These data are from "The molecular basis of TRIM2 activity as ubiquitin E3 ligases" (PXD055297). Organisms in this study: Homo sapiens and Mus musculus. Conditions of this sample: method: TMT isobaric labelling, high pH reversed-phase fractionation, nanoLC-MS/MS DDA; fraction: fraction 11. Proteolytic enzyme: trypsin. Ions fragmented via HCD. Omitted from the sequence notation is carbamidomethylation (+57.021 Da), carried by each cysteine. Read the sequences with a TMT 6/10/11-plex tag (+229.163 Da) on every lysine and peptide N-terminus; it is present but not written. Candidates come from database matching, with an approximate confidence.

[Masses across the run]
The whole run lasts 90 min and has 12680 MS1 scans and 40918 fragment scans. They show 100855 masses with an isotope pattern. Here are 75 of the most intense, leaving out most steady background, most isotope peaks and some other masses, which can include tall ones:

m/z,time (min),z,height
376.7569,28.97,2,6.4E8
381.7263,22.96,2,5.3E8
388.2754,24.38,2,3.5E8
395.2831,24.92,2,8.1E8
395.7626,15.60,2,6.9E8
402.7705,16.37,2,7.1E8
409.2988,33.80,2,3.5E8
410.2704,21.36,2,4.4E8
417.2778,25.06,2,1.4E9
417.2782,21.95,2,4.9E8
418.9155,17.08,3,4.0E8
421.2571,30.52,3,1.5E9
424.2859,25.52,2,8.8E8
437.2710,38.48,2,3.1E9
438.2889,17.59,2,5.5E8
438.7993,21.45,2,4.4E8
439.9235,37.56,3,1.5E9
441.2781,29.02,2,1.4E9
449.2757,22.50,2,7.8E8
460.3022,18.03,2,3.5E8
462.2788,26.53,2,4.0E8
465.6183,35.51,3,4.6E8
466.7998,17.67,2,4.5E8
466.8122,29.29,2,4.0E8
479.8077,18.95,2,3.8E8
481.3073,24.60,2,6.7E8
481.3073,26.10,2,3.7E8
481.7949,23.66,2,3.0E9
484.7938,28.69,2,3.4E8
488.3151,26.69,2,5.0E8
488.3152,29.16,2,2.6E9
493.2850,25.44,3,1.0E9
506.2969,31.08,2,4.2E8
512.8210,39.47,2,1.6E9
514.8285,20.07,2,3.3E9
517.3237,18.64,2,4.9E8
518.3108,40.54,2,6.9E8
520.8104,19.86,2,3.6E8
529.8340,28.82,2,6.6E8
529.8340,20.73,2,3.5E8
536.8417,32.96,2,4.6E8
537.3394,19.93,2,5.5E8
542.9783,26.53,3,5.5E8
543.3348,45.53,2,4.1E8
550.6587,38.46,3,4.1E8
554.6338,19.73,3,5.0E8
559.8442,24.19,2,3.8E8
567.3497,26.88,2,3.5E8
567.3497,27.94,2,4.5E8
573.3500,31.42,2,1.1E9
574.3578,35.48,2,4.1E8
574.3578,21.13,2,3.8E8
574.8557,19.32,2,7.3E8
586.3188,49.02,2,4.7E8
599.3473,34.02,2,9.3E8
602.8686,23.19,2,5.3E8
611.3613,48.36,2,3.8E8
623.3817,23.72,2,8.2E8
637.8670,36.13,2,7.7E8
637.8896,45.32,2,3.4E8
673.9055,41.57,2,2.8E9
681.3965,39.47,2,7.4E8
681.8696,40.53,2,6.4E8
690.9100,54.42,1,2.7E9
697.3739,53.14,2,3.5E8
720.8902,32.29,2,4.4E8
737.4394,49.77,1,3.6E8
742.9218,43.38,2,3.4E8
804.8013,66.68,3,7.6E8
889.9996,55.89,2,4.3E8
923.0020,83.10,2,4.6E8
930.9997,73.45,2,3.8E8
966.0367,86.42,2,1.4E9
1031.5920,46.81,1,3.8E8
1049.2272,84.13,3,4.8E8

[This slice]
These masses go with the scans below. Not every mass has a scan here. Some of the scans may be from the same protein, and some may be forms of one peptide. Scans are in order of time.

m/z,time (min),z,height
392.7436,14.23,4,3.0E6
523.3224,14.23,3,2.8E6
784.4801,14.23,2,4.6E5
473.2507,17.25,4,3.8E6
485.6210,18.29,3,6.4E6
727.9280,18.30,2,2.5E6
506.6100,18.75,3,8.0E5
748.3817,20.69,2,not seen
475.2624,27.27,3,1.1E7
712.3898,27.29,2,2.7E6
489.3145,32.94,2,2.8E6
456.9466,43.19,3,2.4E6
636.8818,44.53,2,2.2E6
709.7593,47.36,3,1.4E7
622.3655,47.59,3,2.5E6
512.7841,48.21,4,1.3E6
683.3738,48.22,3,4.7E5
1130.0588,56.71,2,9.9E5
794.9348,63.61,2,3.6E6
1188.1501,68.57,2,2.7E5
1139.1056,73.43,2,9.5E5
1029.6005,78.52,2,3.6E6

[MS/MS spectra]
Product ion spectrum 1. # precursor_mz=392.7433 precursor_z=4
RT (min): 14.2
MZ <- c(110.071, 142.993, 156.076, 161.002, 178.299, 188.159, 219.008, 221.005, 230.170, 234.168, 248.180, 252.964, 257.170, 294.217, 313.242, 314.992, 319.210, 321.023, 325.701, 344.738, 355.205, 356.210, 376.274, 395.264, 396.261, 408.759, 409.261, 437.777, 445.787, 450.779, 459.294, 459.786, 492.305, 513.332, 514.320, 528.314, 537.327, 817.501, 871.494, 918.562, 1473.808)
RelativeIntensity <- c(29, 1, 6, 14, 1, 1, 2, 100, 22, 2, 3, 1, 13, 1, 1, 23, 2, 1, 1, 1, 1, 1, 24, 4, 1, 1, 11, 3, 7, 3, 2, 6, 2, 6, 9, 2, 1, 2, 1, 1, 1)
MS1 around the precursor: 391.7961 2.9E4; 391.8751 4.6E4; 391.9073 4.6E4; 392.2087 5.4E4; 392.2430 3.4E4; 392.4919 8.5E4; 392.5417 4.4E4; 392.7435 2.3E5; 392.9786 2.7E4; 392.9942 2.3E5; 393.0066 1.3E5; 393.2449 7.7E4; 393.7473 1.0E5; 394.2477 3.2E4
Interpreted peaks: 376.274 -> y1 | 513.332 -> y2 | 257.170 -> y2++ | 325.701 -> y3++ | 294.217 -> b1++ | 344.738 -> b2++ | 409.261 -> b3++ | 918.562 -> b4 | 459.786 -> b4++ | 528.314 -> b5++ | 450.779 -> b4-H2O++ | 110.071 -> imm. H | 230.170 -> intact tag
Proposed sequence: KTETHHK - almost certain
From: Histone H2A type 1-K (H2ac15, Q8CGP7)

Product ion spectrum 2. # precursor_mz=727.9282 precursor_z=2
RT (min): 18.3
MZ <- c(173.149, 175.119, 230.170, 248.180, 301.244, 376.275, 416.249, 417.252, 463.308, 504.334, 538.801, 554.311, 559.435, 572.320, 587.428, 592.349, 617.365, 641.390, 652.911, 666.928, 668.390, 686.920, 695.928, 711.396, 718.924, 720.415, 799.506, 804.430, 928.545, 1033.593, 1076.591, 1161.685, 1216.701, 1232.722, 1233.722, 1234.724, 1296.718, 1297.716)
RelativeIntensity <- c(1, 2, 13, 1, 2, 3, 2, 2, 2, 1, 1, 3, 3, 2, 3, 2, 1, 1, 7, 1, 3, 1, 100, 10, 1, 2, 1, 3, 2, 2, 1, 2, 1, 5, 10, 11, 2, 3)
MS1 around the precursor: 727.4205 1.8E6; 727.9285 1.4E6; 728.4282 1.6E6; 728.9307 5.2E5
Interpreted peaks: 376.275 -> y1 | 504.334 -> y2 | 641.390 -> y3 | 554.311 -> b3-NH3 | 301.244 -> a1 | 718.924 -> precursor-H2O++ | 230.170 -> intact tag
Proposed sequence: VQNGSVHQK - highly likely
From: YTH domain-containing family protein 2 (Ythdf2, Q91YT7)

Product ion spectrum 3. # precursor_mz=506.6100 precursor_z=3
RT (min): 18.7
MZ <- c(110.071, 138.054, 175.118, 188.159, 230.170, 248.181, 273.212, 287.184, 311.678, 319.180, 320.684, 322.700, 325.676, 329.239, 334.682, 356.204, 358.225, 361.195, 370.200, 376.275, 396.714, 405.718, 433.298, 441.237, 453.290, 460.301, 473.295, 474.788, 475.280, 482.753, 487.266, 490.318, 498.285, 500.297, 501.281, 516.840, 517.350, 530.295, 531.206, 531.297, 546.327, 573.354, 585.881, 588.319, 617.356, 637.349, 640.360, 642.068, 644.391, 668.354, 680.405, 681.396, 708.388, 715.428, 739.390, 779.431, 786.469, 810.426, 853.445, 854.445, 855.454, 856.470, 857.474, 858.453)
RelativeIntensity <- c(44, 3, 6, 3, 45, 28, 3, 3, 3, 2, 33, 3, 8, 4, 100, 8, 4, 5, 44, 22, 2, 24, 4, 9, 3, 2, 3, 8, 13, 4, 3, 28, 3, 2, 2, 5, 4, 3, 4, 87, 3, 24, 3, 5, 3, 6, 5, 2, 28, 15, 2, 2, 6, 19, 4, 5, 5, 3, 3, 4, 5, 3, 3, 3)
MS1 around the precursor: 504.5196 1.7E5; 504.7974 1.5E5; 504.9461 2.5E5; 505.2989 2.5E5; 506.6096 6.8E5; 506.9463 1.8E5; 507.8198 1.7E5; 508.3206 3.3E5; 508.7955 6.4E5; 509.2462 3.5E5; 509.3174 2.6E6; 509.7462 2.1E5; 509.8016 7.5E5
Interpreted peaks: 376.275 -> y1 | 490.318 -> y2 | 637.349 -> y3 | 319.180 -> y3++ | 708.388 -> y4 | 779.431 -> y5 | 329.239 -> b1 | 531.297 -> b3 | 668.354 -> b4 | 334.682 -> b4++ | 739.390 -> b5 | 370.200 -> b5++ | 810.426 -> b6 | 405.718 -> b6++ | 441.237 -> b7++ | 473.295 -> y2-NH3 | 573.354 -> y3-CH4SO | 644.391 -> y4-CH4SO | 715.428 -> y5-CH4SO | 786.469 -> y6-CH4SO | 325.676 -> b4-H2O++ | 361.195 -> b5-H2O++ | 396.714 -> b6-H2O++ | 640.360 -> a4 | 110.071 -> imm. H | 230.170 -> intact tag
Proposed sequence: VSDHAAAM[Oxidation]NK - almost certain
From: Neutral amino acid transporter 9 (Slc38a9, Q8BGD6)

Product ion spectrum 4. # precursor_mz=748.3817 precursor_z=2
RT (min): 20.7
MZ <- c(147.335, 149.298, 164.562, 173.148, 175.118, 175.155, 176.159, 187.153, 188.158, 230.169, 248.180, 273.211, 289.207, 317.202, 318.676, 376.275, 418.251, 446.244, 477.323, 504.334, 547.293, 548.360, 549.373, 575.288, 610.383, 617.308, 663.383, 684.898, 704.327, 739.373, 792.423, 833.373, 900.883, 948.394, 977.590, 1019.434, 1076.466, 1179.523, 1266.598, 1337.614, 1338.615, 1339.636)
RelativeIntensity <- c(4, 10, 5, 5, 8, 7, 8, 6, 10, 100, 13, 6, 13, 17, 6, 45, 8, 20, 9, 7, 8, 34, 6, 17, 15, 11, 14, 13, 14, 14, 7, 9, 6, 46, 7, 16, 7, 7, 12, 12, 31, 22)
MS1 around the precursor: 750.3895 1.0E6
Interpreted peaks: 376.275 -> y1 | 477.323 -> y2 | 548.360 -> y3 | 663.383 -> y4 | 792.423 -> y5 | 317.202 -> b1 | 446.244 -> b2 | 575.288 -> b3 | 704.327 -> b4 | 833.373 -> b5 | 948.394 -> b6 | 1019.434 -> b7 | 289.207 -> a1 | 418.251 -> a2 | 547.293 -> a3 | 739.373 -> precursor-H2O++ | 230.169 -> intact tag
Proposed sequence: SEEEEDATK - almost certain
From: RNA 3'-terminal phosphate cyclase (RtcA, Q9D7H3)

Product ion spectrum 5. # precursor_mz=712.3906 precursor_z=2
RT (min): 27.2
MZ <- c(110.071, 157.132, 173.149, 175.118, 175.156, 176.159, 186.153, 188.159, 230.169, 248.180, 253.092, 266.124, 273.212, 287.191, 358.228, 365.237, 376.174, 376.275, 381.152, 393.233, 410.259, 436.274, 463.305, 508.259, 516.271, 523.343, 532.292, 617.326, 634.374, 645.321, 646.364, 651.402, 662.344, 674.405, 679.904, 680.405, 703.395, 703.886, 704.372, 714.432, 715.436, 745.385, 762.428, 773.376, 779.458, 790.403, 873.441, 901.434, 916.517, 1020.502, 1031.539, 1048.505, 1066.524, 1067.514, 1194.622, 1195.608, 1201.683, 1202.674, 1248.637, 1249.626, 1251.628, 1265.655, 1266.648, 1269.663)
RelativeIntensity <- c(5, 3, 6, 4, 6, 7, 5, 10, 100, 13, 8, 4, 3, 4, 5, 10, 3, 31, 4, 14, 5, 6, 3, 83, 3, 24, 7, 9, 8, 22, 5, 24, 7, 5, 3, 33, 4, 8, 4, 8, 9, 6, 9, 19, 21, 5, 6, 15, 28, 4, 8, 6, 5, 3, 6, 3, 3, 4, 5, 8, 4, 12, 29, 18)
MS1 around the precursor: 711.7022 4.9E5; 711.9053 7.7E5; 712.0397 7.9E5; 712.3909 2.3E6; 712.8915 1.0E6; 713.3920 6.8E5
Interpreted peaks: 376.275 -> y1 | 523.343 -> y2 | 651.402 -> y3 | 779.458 -> y4 | 916.517 -> y5 | 1031.539 -> y6 | 516.271 -> y6++ | 393.233 -> b1 | 508.259 -> b2 | 645.321 -> b3 | 773.376 -> b4 | 901.434 -> b5 | 1048.505 -> b6 | 634.374 -> y3-NH3 | 762.428 -> y4-NH3 | 365.237 -> a1 | 617.326 -> a3 | 745.385 -> a4 | 873.441 -> a5 | 1020.502 -> a6 | 253.092 -> int DH | 266.124 -> int HQ | 381.152 -> int DHQ | 110.071 -> imm. H | 230.169 -> intact tag
Proposed sequence: YDHQQFK - almost certain
From: DNA methyltransferase 1-associated protein 1 (Dmap1, Q9JI44)

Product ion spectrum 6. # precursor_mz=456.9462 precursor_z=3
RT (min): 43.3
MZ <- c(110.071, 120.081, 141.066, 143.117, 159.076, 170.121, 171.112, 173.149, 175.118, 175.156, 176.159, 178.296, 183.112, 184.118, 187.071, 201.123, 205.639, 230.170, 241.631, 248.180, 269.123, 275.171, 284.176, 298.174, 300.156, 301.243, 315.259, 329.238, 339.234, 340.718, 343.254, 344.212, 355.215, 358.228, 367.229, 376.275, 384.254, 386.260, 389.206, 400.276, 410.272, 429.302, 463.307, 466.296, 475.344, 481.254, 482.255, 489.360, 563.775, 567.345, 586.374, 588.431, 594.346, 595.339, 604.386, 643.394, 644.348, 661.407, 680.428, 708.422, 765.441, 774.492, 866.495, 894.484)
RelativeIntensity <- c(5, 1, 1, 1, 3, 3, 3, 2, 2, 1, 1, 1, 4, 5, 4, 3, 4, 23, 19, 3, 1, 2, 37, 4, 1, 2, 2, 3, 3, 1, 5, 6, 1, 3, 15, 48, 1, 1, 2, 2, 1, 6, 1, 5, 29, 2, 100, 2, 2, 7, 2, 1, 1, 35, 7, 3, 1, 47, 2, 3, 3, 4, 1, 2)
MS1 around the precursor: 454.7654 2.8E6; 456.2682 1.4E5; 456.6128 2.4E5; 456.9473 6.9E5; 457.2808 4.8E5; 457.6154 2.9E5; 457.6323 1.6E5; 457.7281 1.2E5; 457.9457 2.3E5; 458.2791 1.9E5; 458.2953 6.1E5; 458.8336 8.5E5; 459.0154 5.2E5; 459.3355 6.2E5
Interpreted peaks: 376.275 -> y1 | 475.344 -> y2 | 604.386 -> y3 | 661.407 -> y4 | 774.492 -> y5 | 367.229 -> b1 | 184.118 -> b1++ | 482.255 -> b2 | 241.631 -> b2++ | 595.339 -> b3 | 298.174 -> b3++ | 708.422 -> b4 | 765.441 -> b5 | 894.484 -> b6 | 586.374 -> y3-H2O | 643.394 -> y4-H2O | 339.234 -> a1 | 567.345 -> a3 | 680.428 -> a4 | 866.495 -> a6 | 143.117 -> int IG-CO | 159.076 -> int GE-CO | 171.112 -> int IG | 187.071 -> int GE | 300.156 -> int IGE | 110.071 -> imm. H | 230.170 -> intact tag
Proposed sequence: HDIIGEVK - almost certain
From: Synaptotagmin-2 (Syt2, P46097)

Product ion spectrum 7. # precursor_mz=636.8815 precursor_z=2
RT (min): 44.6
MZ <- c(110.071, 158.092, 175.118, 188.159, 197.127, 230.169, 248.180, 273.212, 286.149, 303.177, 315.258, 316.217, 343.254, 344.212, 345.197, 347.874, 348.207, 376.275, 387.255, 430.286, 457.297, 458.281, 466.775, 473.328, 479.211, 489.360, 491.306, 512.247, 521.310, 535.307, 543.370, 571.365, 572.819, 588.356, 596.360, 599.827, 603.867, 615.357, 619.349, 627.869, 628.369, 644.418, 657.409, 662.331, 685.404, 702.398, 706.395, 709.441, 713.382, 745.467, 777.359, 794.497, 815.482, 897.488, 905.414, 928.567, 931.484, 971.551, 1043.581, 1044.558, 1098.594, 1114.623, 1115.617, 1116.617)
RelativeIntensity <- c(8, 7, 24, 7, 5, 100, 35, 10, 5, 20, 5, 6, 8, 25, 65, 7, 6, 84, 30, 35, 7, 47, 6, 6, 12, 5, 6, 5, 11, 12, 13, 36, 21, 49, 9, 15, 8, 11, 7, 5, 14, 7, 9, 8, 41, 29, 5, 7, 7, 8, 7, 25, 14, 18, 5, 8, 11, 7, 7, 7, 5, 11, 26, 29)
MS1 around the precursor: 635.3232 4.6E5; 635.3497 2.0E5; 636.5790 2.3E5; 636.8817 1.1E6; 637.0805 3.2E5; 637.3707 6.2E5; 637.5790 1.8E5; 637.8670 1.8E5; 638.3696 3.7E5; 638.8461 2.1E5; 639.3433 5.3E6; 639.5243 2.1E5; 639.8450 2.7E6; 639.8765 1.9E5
Interpreted peaks: 376.275 -> y1 | 491.306 -> y2 | 588.356 -> y3 | 702.398 -> y4 | 815.482 -> y5 | 928.567 -> y6 | 345.197 -> b1 | 458.281 -> b2 | 571.365 -> b3 | 685.404 -> b4 | 897.488 -> b6 | 430.286 -> a2 | 543.370 -> a3 | 657.409 -> a4 | 628.369 -> precursor-NH3++ | 230.169 -> intact tag
Proposed sequence: DIINPDK - almost certain
From: DNA methyltransferase 1-associated protein 1 (Dmap1, Q9JI44)

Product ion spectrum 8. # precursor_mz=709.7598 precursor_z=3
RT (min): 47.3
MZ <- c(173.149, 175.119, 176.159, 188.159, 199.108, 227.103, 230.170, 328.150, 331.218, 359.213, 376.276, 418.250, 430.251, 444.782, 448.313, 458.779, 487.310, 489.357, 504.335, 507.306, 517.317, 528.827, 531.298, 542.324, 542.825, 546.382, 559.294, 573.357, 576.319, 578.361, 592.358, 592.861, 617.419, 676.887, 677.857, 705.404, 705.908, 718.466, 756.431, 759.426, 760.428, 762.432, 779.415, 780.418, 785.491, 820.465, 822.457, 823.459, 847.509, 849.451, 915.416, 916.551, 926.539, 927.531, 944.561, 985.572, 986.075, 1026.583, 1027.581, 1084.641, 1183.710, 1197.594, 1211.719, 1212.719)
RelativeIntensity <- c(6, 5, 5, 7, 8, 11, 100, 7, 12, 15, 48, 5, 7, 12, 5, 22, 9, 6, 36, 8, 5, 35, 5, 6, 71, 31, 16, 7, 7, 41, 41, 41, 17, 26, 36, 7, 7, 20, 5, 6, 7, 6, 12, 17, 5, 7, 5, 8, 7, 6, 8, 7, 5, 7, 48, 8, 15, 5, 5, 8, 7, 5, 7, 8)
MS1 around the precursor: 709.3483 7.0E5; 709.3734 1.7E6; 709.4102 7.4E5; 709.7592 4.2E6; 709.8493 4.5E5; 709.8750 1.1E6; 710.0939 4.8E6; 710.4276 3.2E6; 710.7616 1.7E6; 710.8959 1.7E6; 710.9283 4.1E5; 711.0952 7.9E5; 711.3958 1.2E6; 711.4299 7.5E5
Interpreted peaks: 376.276 -> y1 | 489.357 -> y2 | 546.382 -> y3 | 617.419 -> y4 | 718.466 -> y5 | 847.509 -> y6 | 944.561 -> y7 | 1211.719 -> y10 | 359.213 -> b1 | 430.251 -> b2 | 559.294 -> b3 | 916.551 -> b4 | 458.779 -> b4++ | 507.306 -> b5++ | 1084.641 -> b6 | 542.825 -> b6++ | 1183.710 -> b7 | 592.358 -> b7++ | 705.404 -> b9++ | 927.531 -> y7-NH3 | 331.218 -> a1 | 531.298 -> a3 | 199.108 -> int PE-CO | 227.103 -> int PE | 328.150 -> int PET | 487.310 -> int EK | 230.170 -> intact tag | 592.861 -> b7++ 13C | 705.908 -> b9++ 13C | 1212.719 -> y10 13C
Proposed sequence: EAEKPAVPETAGIK - almost certain
From: DNA methyltransferase 1-associated protein 1 (Dmap1, Q9JI44)

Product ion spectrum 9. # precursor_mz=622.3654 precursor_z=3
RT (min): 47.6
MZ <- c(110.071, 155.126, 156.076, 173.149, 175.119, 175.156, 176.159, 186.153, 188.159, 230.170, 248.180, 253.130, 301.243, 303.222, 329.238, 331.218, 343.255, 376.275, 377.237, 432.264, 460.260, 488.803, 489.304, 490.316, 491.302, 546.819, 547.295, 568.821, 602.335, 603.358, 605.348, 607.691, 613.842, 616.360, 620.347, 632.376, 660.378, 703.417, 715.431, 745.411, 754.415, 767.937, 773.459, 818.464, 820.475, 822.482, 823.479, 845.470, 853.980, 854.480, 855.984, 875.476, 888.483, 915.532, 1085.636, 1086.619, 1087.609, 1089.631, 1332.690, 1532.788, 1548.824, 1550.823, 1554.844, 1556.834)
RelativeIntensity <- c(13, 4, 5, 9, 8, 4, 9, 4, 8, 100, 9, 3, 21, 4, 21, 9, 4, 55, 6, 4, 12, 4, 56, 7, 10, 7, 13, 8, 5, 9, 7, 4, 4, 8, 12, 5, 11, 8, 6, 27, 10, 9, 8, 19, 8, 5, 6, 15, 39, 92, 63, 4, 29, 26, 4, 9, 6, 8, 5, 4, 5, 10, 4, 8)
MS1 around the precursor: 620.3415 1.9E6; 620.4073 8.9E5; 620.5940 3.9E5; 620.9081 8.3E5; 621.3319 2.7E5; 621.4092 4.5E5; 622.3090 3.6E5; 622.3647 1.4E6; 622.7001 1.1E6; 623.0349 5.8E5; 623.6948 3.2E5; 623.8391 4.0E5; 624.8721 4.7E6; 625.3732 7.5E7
Interpreted peaks: 376.275 -> y1 | 491.302 -> y2 | 620.347 -> y3 | 489.304 -> y4++ | 546.819 -> y5++ | 603.358 -> y6++ | 703.417 -> y8++ | 767.937 -> y9++ | 331.218 -> b1 | 460.260 -> b2 | 547.295 -> b3 | 660.378 -> b4 | 773.459 -> b5 | 888.483 -> b6 | 745.411 -> b9++ | 602.335 -> y3-H2O | 303.222 -> a1 | 432.264 -> a2 | 632.376 -> a4 | 616.360 -> precursor-H2O+++ | 230.170 -> intact tag
Proposed sequence: TESILDKEDK - almost certain
From: Ataxin-2-like protein (Atxn2l, Q7TQH0)

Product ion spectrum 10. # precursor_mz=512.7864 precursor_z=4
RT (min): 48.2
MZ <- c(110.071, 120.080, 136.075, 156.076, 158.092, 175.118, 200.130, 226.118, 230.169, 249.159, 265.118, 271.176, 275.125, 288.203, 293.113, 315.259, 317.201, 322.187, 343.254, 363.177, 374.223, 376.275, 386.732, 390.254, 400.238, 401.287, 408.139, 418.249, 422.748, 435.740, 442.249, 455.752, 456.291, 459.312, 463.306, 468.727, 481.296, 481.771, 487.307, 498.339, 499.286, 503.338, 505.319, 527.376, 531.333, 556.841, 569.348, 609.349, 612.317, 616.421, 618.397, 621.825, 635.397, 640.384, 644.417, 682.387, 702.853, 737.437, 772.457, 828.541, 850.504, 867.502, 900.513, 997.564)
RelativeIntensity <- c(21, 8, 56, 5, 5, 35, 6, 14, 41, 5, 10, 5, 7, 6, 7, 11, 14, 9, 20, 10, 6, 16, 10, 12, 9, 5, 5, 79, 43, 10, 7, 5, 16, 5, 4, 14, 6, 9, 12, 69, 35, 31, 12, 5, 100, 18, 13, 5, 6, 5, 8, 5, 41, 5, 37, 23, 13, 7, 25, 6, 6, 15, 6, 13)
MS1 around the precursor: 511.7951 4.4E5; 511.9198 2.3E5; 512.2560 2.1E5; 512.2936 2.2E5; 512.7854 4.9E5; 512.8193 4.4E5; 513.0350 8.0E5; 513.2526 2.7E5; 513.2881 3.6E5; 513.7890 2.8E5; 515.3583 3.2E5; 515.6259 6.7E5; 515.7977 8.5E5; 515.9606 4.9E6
Interpreted peaks: 175.118 -> y1 | 288.203 -> y2 | 401.287 -> y3 | 498.339 -> y4 | 635.397 -> y5 | 772.457 -> y6 | 386.732 -> y6++ | 900.513 -> y7 | 997.564 -> y8 | 499.286 -> y8++ | 702.853 -> y11++ | 317.201 -> b1 | 418.249 -> b2 | 531.333 -> b3 | 644.417 -> b4 | 158.092 -> y1-NH3 | 271.176 -> y2-NH3 | 442.249 -> y7-NH3++ | 612.317 -> y10-H2O++ | 400.238 -> b2-H2O | 390.254 -> a2 | 503.338 -> a3 | 616.421 -> a4 | 226.118 -> int PQ | 265.118 -> int YE-CO | 275.125 -> int HH | 293.113 -> int YE | 363.177 -> int PQH | 408.139 -> int YED | 110.071 -> imm. H | 136.075 -> imm. Y | 230.169 -> intact tag
Proposed sequence: STIIYEDPQHHPLLR - highly likely
From: DDB1- and CUL4-associated factor 7 (Dcaf7, P61963)

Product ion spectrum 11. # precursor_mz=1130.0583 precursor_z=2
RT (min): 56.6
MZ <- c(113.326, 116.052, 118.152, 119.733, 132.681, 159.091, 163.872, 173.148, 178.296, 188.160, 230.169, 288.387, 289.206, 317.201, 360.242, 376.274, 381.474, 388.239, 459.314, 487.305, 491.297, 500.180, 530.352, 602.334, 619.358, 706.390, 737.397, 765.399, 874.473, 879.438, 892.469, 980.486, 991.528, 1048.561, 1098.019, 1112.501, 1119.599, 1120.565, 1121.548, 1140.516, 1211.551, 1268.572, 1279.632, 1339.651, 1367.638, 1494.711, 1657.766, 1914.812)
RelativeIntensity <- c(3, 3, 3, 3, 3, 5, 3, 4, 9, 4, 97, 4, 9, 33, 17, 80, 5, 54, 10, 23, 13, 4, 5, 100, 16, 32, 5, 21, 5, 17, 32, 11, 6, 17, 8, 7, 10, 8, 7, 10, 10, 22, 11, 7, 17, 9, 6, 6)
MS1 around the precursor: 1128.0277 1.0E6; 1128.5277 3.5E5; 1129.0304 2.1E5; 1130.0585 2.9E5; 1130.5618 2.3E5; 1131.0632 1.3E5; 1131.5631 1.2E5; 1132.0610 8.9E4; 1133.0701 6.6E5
Interpreted peaks: 376.274 -> y1 | 491.297 -> y2 | 619.358 -> y3 | 706.390 -> y4 | 892.469 -> y5 | 991.528 -> y6 | 1048.561 -> y7 | 1119.599 -> y8 | 1279.632 -> y9 | 1494.711 -> y11 | 1657.766 -> y12 | 317.201 -> b1 | 388.239 -> b2 | 487.305 -> b3 | 602.334 -> b4 | 765.399 -> b5 | 879.438 -> b6 | 980.486 -> b7 | 1140.516 -> b8 | 1211.551 -> b9 | 1268.572 -> b10 | 1367.638 -> b11 | 289.206 -> a1 | 360.242 -> a2 | 459.314 -> a3 | 737.397 -> a5 | 1339.651 -> a11 | 1121.548 -> precursor-NH3++ | 159.091 -> imm. W | 230.169 -> intact tag
Proposed sequence: SAVDYNTCAGVWSQDK - almost certain
From: YTH domain-containing family protein 2 (Ythdf2, Q91YT7)

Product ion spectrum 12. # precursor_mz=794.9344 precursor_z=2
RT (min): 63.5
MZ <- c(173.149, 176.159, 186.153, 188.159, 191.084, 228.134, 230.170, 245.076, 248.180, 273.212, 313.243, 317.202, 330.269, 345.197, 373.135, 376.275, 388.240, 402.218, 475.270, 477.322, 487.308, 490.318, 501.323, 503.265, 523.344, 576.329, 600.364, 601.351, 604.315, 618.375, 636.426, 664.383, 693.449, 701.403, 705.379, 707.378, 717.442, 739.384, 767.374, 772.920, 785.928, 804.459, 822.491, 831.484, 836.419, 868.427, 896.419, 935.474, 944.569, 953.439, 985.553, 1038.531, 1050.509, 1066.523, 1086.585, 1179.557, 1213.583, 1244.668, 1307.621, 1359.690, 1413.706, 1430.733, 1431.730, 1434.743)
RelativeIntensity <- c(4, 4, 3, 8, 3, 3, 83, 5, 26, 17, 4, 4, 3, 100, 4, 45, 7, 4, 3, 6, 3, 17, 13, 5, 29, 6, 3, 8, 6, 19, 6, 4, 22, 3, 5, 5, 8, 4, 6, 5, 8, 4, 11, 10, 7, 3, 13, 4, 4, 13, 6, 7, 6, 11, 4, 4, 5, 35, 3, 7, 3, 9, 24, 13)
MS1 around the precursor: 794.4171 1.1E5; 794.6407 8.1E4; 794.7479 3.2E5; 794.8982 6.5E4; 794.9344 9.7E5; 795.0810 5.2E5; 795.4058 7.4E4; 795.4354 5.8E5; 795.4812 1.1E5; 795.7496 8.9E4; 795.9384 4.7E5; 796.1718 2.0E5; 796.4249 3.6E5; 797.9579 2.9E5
Interpreted peaks: 376.275 -> y1 | 523.344 -> y2 | 636.426 -> y3 | 693.449 -> y4 | 822.491 -> y5 | 985.553 -> y6 | 1244.668 -> y9 | 345.197 -> b1 | 402.218 -> b2 | 503.265 -> b3 | 604.315 -> b4 | 767.374 -> b5 | 896.419 -> b6 | 953.439 -> b7 | 1066.523 -> b8 | 1213.583 -> b9 | 317.202 -> a1 | 475.270 -> a3 | 739.384 -> a5 | 868.427 -> a6 | 1038.531 -> a8 | 785.928 -> precursor-H2O++ | 230.170 -> intact tag
Proposed sequence: N[Deamidated]GTTYEGIFK - almost certain
From: Ataxin-2-like protein (Atxn2l, Q7TQH0)

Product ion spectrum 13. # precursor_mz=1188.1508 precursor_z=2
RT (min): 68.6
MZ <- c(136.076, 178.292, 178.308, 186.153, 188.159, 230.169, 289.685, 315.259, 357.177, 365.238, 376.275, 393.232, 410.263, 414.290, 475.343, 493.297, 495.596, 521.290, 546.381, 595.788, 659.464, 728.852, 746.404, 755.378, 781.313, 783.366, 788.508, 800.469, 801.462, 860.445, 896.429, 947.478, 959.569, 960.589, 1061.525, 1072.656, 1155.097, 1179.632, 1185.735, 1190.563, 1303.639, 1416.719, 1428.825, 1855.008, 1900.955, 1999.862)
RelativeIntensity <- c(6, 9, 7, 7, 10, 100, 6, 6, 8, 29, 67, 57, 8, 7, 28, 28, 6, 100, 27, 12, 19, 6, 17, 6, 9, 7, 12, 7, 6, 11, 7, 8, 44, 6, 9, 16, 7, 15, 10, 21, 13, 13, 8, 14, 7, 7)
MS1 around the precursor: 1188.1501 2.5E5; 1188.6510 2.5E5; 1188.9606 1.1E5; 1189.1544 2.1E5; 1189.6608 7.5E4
Interpreted peaks: 376.275 -> y1 | 475.343 -> y2 | 546.381 -> y3 | 659.464 -> y4 | 788.508 -> y5 | 959.569 -> y7 | 1072.656 -> y8 | 1185.735 -> y9 | 1428.825 -> y11 | 1855.008 -> y15 | 393.232 -> b1 | 521.290 -> b2 | 746.404 -> b4 | 860.445 -> b5 | 947.478 -> b6 | 1061.525 -> b7 | 1190.563 -> b8 | 1303.639 -> b9 | 1416.719 -> b10 | 1900.955 -> b15 | 365.238 -> a1 | 493.297 -> a2 | 1179.632 -> precursor-NH3++ | 357.177 -> int NEL | 136.076 -> imm. Y | 230.169 -> intact tag
Proposed sequence: YQPQNSNELIGNELAVK - almost certain
From: ATPase family AAA domain-containing protein 5 (Atad5, Q4QY64)

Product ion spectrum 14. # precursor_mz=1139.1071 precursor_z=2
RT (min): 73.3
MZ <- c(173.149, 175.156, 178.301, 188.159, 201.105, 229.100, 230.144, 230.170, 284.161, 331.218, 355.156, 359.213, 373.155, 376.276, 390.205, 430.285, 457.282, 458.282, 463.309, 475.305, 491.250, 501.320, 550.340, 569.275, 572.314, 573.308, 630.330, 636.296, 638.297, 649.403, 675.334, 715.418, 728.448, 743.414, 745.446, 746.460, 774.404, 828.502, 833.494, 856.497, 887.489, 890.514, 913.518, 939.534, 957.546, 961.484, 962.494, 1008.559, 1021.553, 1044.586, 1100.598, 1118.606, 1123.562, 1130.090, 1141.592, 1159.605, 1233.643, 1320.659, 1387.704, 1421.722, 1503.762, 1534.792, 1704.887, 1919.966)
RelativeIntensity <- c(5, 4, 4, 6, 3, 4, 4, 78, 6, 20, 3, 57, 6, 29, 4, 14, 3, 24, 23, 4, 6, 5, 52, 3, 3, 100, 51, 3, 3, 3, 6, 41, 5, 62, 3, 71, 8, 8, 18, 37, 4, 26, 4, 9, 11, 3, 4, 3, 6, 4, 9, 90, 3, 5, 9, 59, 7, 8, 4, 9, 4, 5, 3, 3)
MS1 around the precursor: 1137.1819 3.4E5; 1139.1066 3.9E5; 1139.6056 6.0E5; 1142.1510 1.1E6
Interpreted peaks: 376.276 -> y1 | 463.309 -> y2 | 550.340 -> y3 | 649.403 -> y4 | 746.460 -> y5 | 833.494 -> y6 | 890.514 -> y7 | 1021.553 -> y8 | 1118.606 -> y9 | 1233.643 -> y10 | 1320.659 -> y11 | 1421.722 -> y12 | 1534.792 -> y13 | 359.213 -> b1 | 458.282 -> b2 | 573.308 -> b3 | 630.330 -> b4 | 743.414 -> b5 | 856.497 -> b6 | 957.546 -> b7 | 1044.586 -> b8 | 1159.605 -> b9 | 1387.704 -> b11 | 728.448 -> y5-H2O | 1100.598 -> y9-H2O | 939.534 -> b7-H2O | 1141.592 -> b9-H2O | 331.218 -> a1 | 430.285 -> a2 | 715.418 -> a5 | 828.502 -> a6 | 1130.090 -> precursor-H2O++ | 201.105 -> int PM-CO | 229.100 -> int PM | 284.161 -> int SPV | 373.155 -> int PMGS | 569.275 -> int PMGSPV | 230.170 -> intact tag
Proposed sequence: EVDGLLTSDPMGSPVSSK - almost certain
From: Ataxin-2-like protein (Atxn2l, Q7TQH0)

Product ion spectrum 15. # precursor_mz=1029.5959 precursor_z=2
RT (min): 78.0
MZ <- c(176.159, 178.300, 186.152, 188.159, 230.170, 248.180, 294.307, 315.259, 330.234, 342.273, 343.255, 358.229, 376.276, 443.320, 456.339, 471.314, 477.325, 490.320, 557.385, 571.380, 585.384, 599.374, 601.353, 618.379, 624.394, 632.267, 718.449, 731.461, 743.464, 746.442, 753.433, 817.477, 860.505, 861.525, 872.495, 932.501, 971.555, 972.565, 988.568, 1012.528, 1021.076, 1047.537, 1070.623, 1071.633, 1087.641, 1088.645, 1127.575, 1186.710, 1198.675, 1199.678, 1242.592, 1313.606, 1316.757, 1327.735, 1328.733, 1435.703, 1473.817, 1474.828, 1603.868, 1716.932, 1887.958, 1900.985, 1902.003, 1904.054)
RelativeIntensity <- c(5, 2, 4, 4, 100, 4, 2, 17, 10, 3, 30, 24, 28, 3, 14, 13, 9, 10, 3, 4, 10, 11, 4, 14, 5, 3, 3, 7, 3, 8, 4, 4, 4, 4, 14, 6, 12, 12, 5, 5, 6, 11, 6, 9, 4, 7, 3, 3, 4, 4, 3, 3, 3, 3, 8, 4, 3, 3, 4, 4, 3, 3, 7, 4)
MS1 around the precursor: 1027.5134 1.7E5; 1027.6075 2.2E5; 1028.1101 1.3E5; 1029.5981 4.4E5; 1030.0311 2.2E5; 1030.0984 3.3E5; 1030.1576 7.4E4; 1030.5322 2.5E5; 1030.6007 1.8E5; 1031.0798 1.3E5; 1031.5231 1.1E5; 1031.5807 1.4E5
Interpreted peaks: 376.276 -> y1 | 490.320 -> y2 | 618.379 -> y3 | 731.461 -> y4 | 860.505 -> y5 | 988.568 -> y6 | 1087.641 -> y7 | 1186.710 -> y8 | 1473.817 -> y11 | 343.255 -> b1 | 456.339 -> b2 | 585.384 -> b3 | 743.464 -> b5 | 872.495 -> b6 | 971.555 -> b7 | 1070.623 -> b8 | 1198.675 -> b9 | 1327.735 -> b10 | 601.353 -> y3-NH3 | 624.394 -> b4-H2O | 315.259 -> a1 | 557.385 -> a3 | 1021.076 -> precursor-NH3++ | 230.170 -> intact tag | 972.565 -> b7 13C | 1199.678 -> b9 13C | 1474.828 -> y11 13C
Proposed sequence: IIEGTEVVQEIQNK - almost certain
From: Phosphoinositide 3-kinase regulatory subunit 4 (Pik3r4, Q8VD65)

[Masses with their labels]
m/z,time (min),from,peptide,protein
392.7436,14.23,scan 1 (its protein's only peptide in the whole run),KTETHHK,H2ac15 (rests on one peptide)
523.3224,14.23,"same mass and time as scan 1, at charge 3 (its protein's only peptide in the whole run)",KTETHHK,H2ac15 (rests on one peptide)
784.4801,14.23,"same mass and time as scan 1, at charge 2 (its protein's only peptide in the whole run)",KTETHHK,H2ac15 (rests on one peptide)
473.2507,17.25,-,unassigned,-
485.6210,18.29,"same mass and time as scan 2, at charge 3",VQNGSVHQK,Ythdf2
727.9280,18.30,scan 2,VQNGSVHQK,Ythdf2
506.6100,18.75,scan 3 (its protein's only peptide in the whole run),VSDHAAAM[Oxidation]NK,Slc38a9 (rests on one peptide)
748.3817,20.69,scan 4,SEEEEDATK,RtcA
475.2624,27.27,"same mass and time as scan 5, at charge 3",YDHQQFK,Dmap1
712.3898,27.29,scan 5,YDHQQFK,Dmap1
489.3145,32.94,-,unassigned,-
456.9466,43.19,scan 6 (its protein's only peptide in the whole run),HDIIGEVK,Syt2 (rests on one peptide)
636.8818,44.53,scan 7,DIINPDK,Dmap1
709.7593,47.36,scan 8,EAEKPAVPETAGIK,Dmap1
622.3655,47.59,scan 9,TESILDKEDK,Atxn2l
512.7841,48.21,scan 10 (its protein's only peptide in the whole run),STIIYEDPQHHPLLR,Dcaf7 (rests on one peptide)
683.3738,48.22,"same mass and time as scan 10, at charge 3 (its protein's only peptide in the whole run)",STIIYEDPQHHPLLR,Dcaf7 (rests on one peptide)
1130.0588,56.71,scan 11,SAVDYNTCAGVWSQDK,Ythdf2
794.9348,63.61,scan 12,N[Deamidated]GTTYEGIFK,Atxn2l
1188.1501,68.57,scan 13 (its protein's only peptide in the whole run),YQPQNSNELIGNELAVK,Atad5 (rests on one peptide)
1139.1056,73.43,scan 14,EVDGLLTSDPMGSPVSSK,Atxn2l
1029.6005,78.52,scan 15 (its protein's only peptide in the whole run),IIEGTEVVQEIQNK,Pik3r4 (rests on one peptide)

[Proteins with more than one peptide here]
- Scans 2 and 11: 2 peptides of YTH domain-containing family protein 2 (Ythdf2, Q91YT7). These scans cover residues 18-26 and 475-490 of its 579 residues.
- Scans 5, 7 and 8: 3 peptides of DNA methyltransferase 1-associated protein 1 (Dmap1, Q9JI44). These scans cover residues 29-35, 178-184 and 298-311 of its 468 residues.
- Scans 9, 12 and 14: 3 peptides of Ataxin-2-like protein (Atxn2l, Q7TQH0). These scans cover residues 139-148 and 585-612 of its 1049 residues.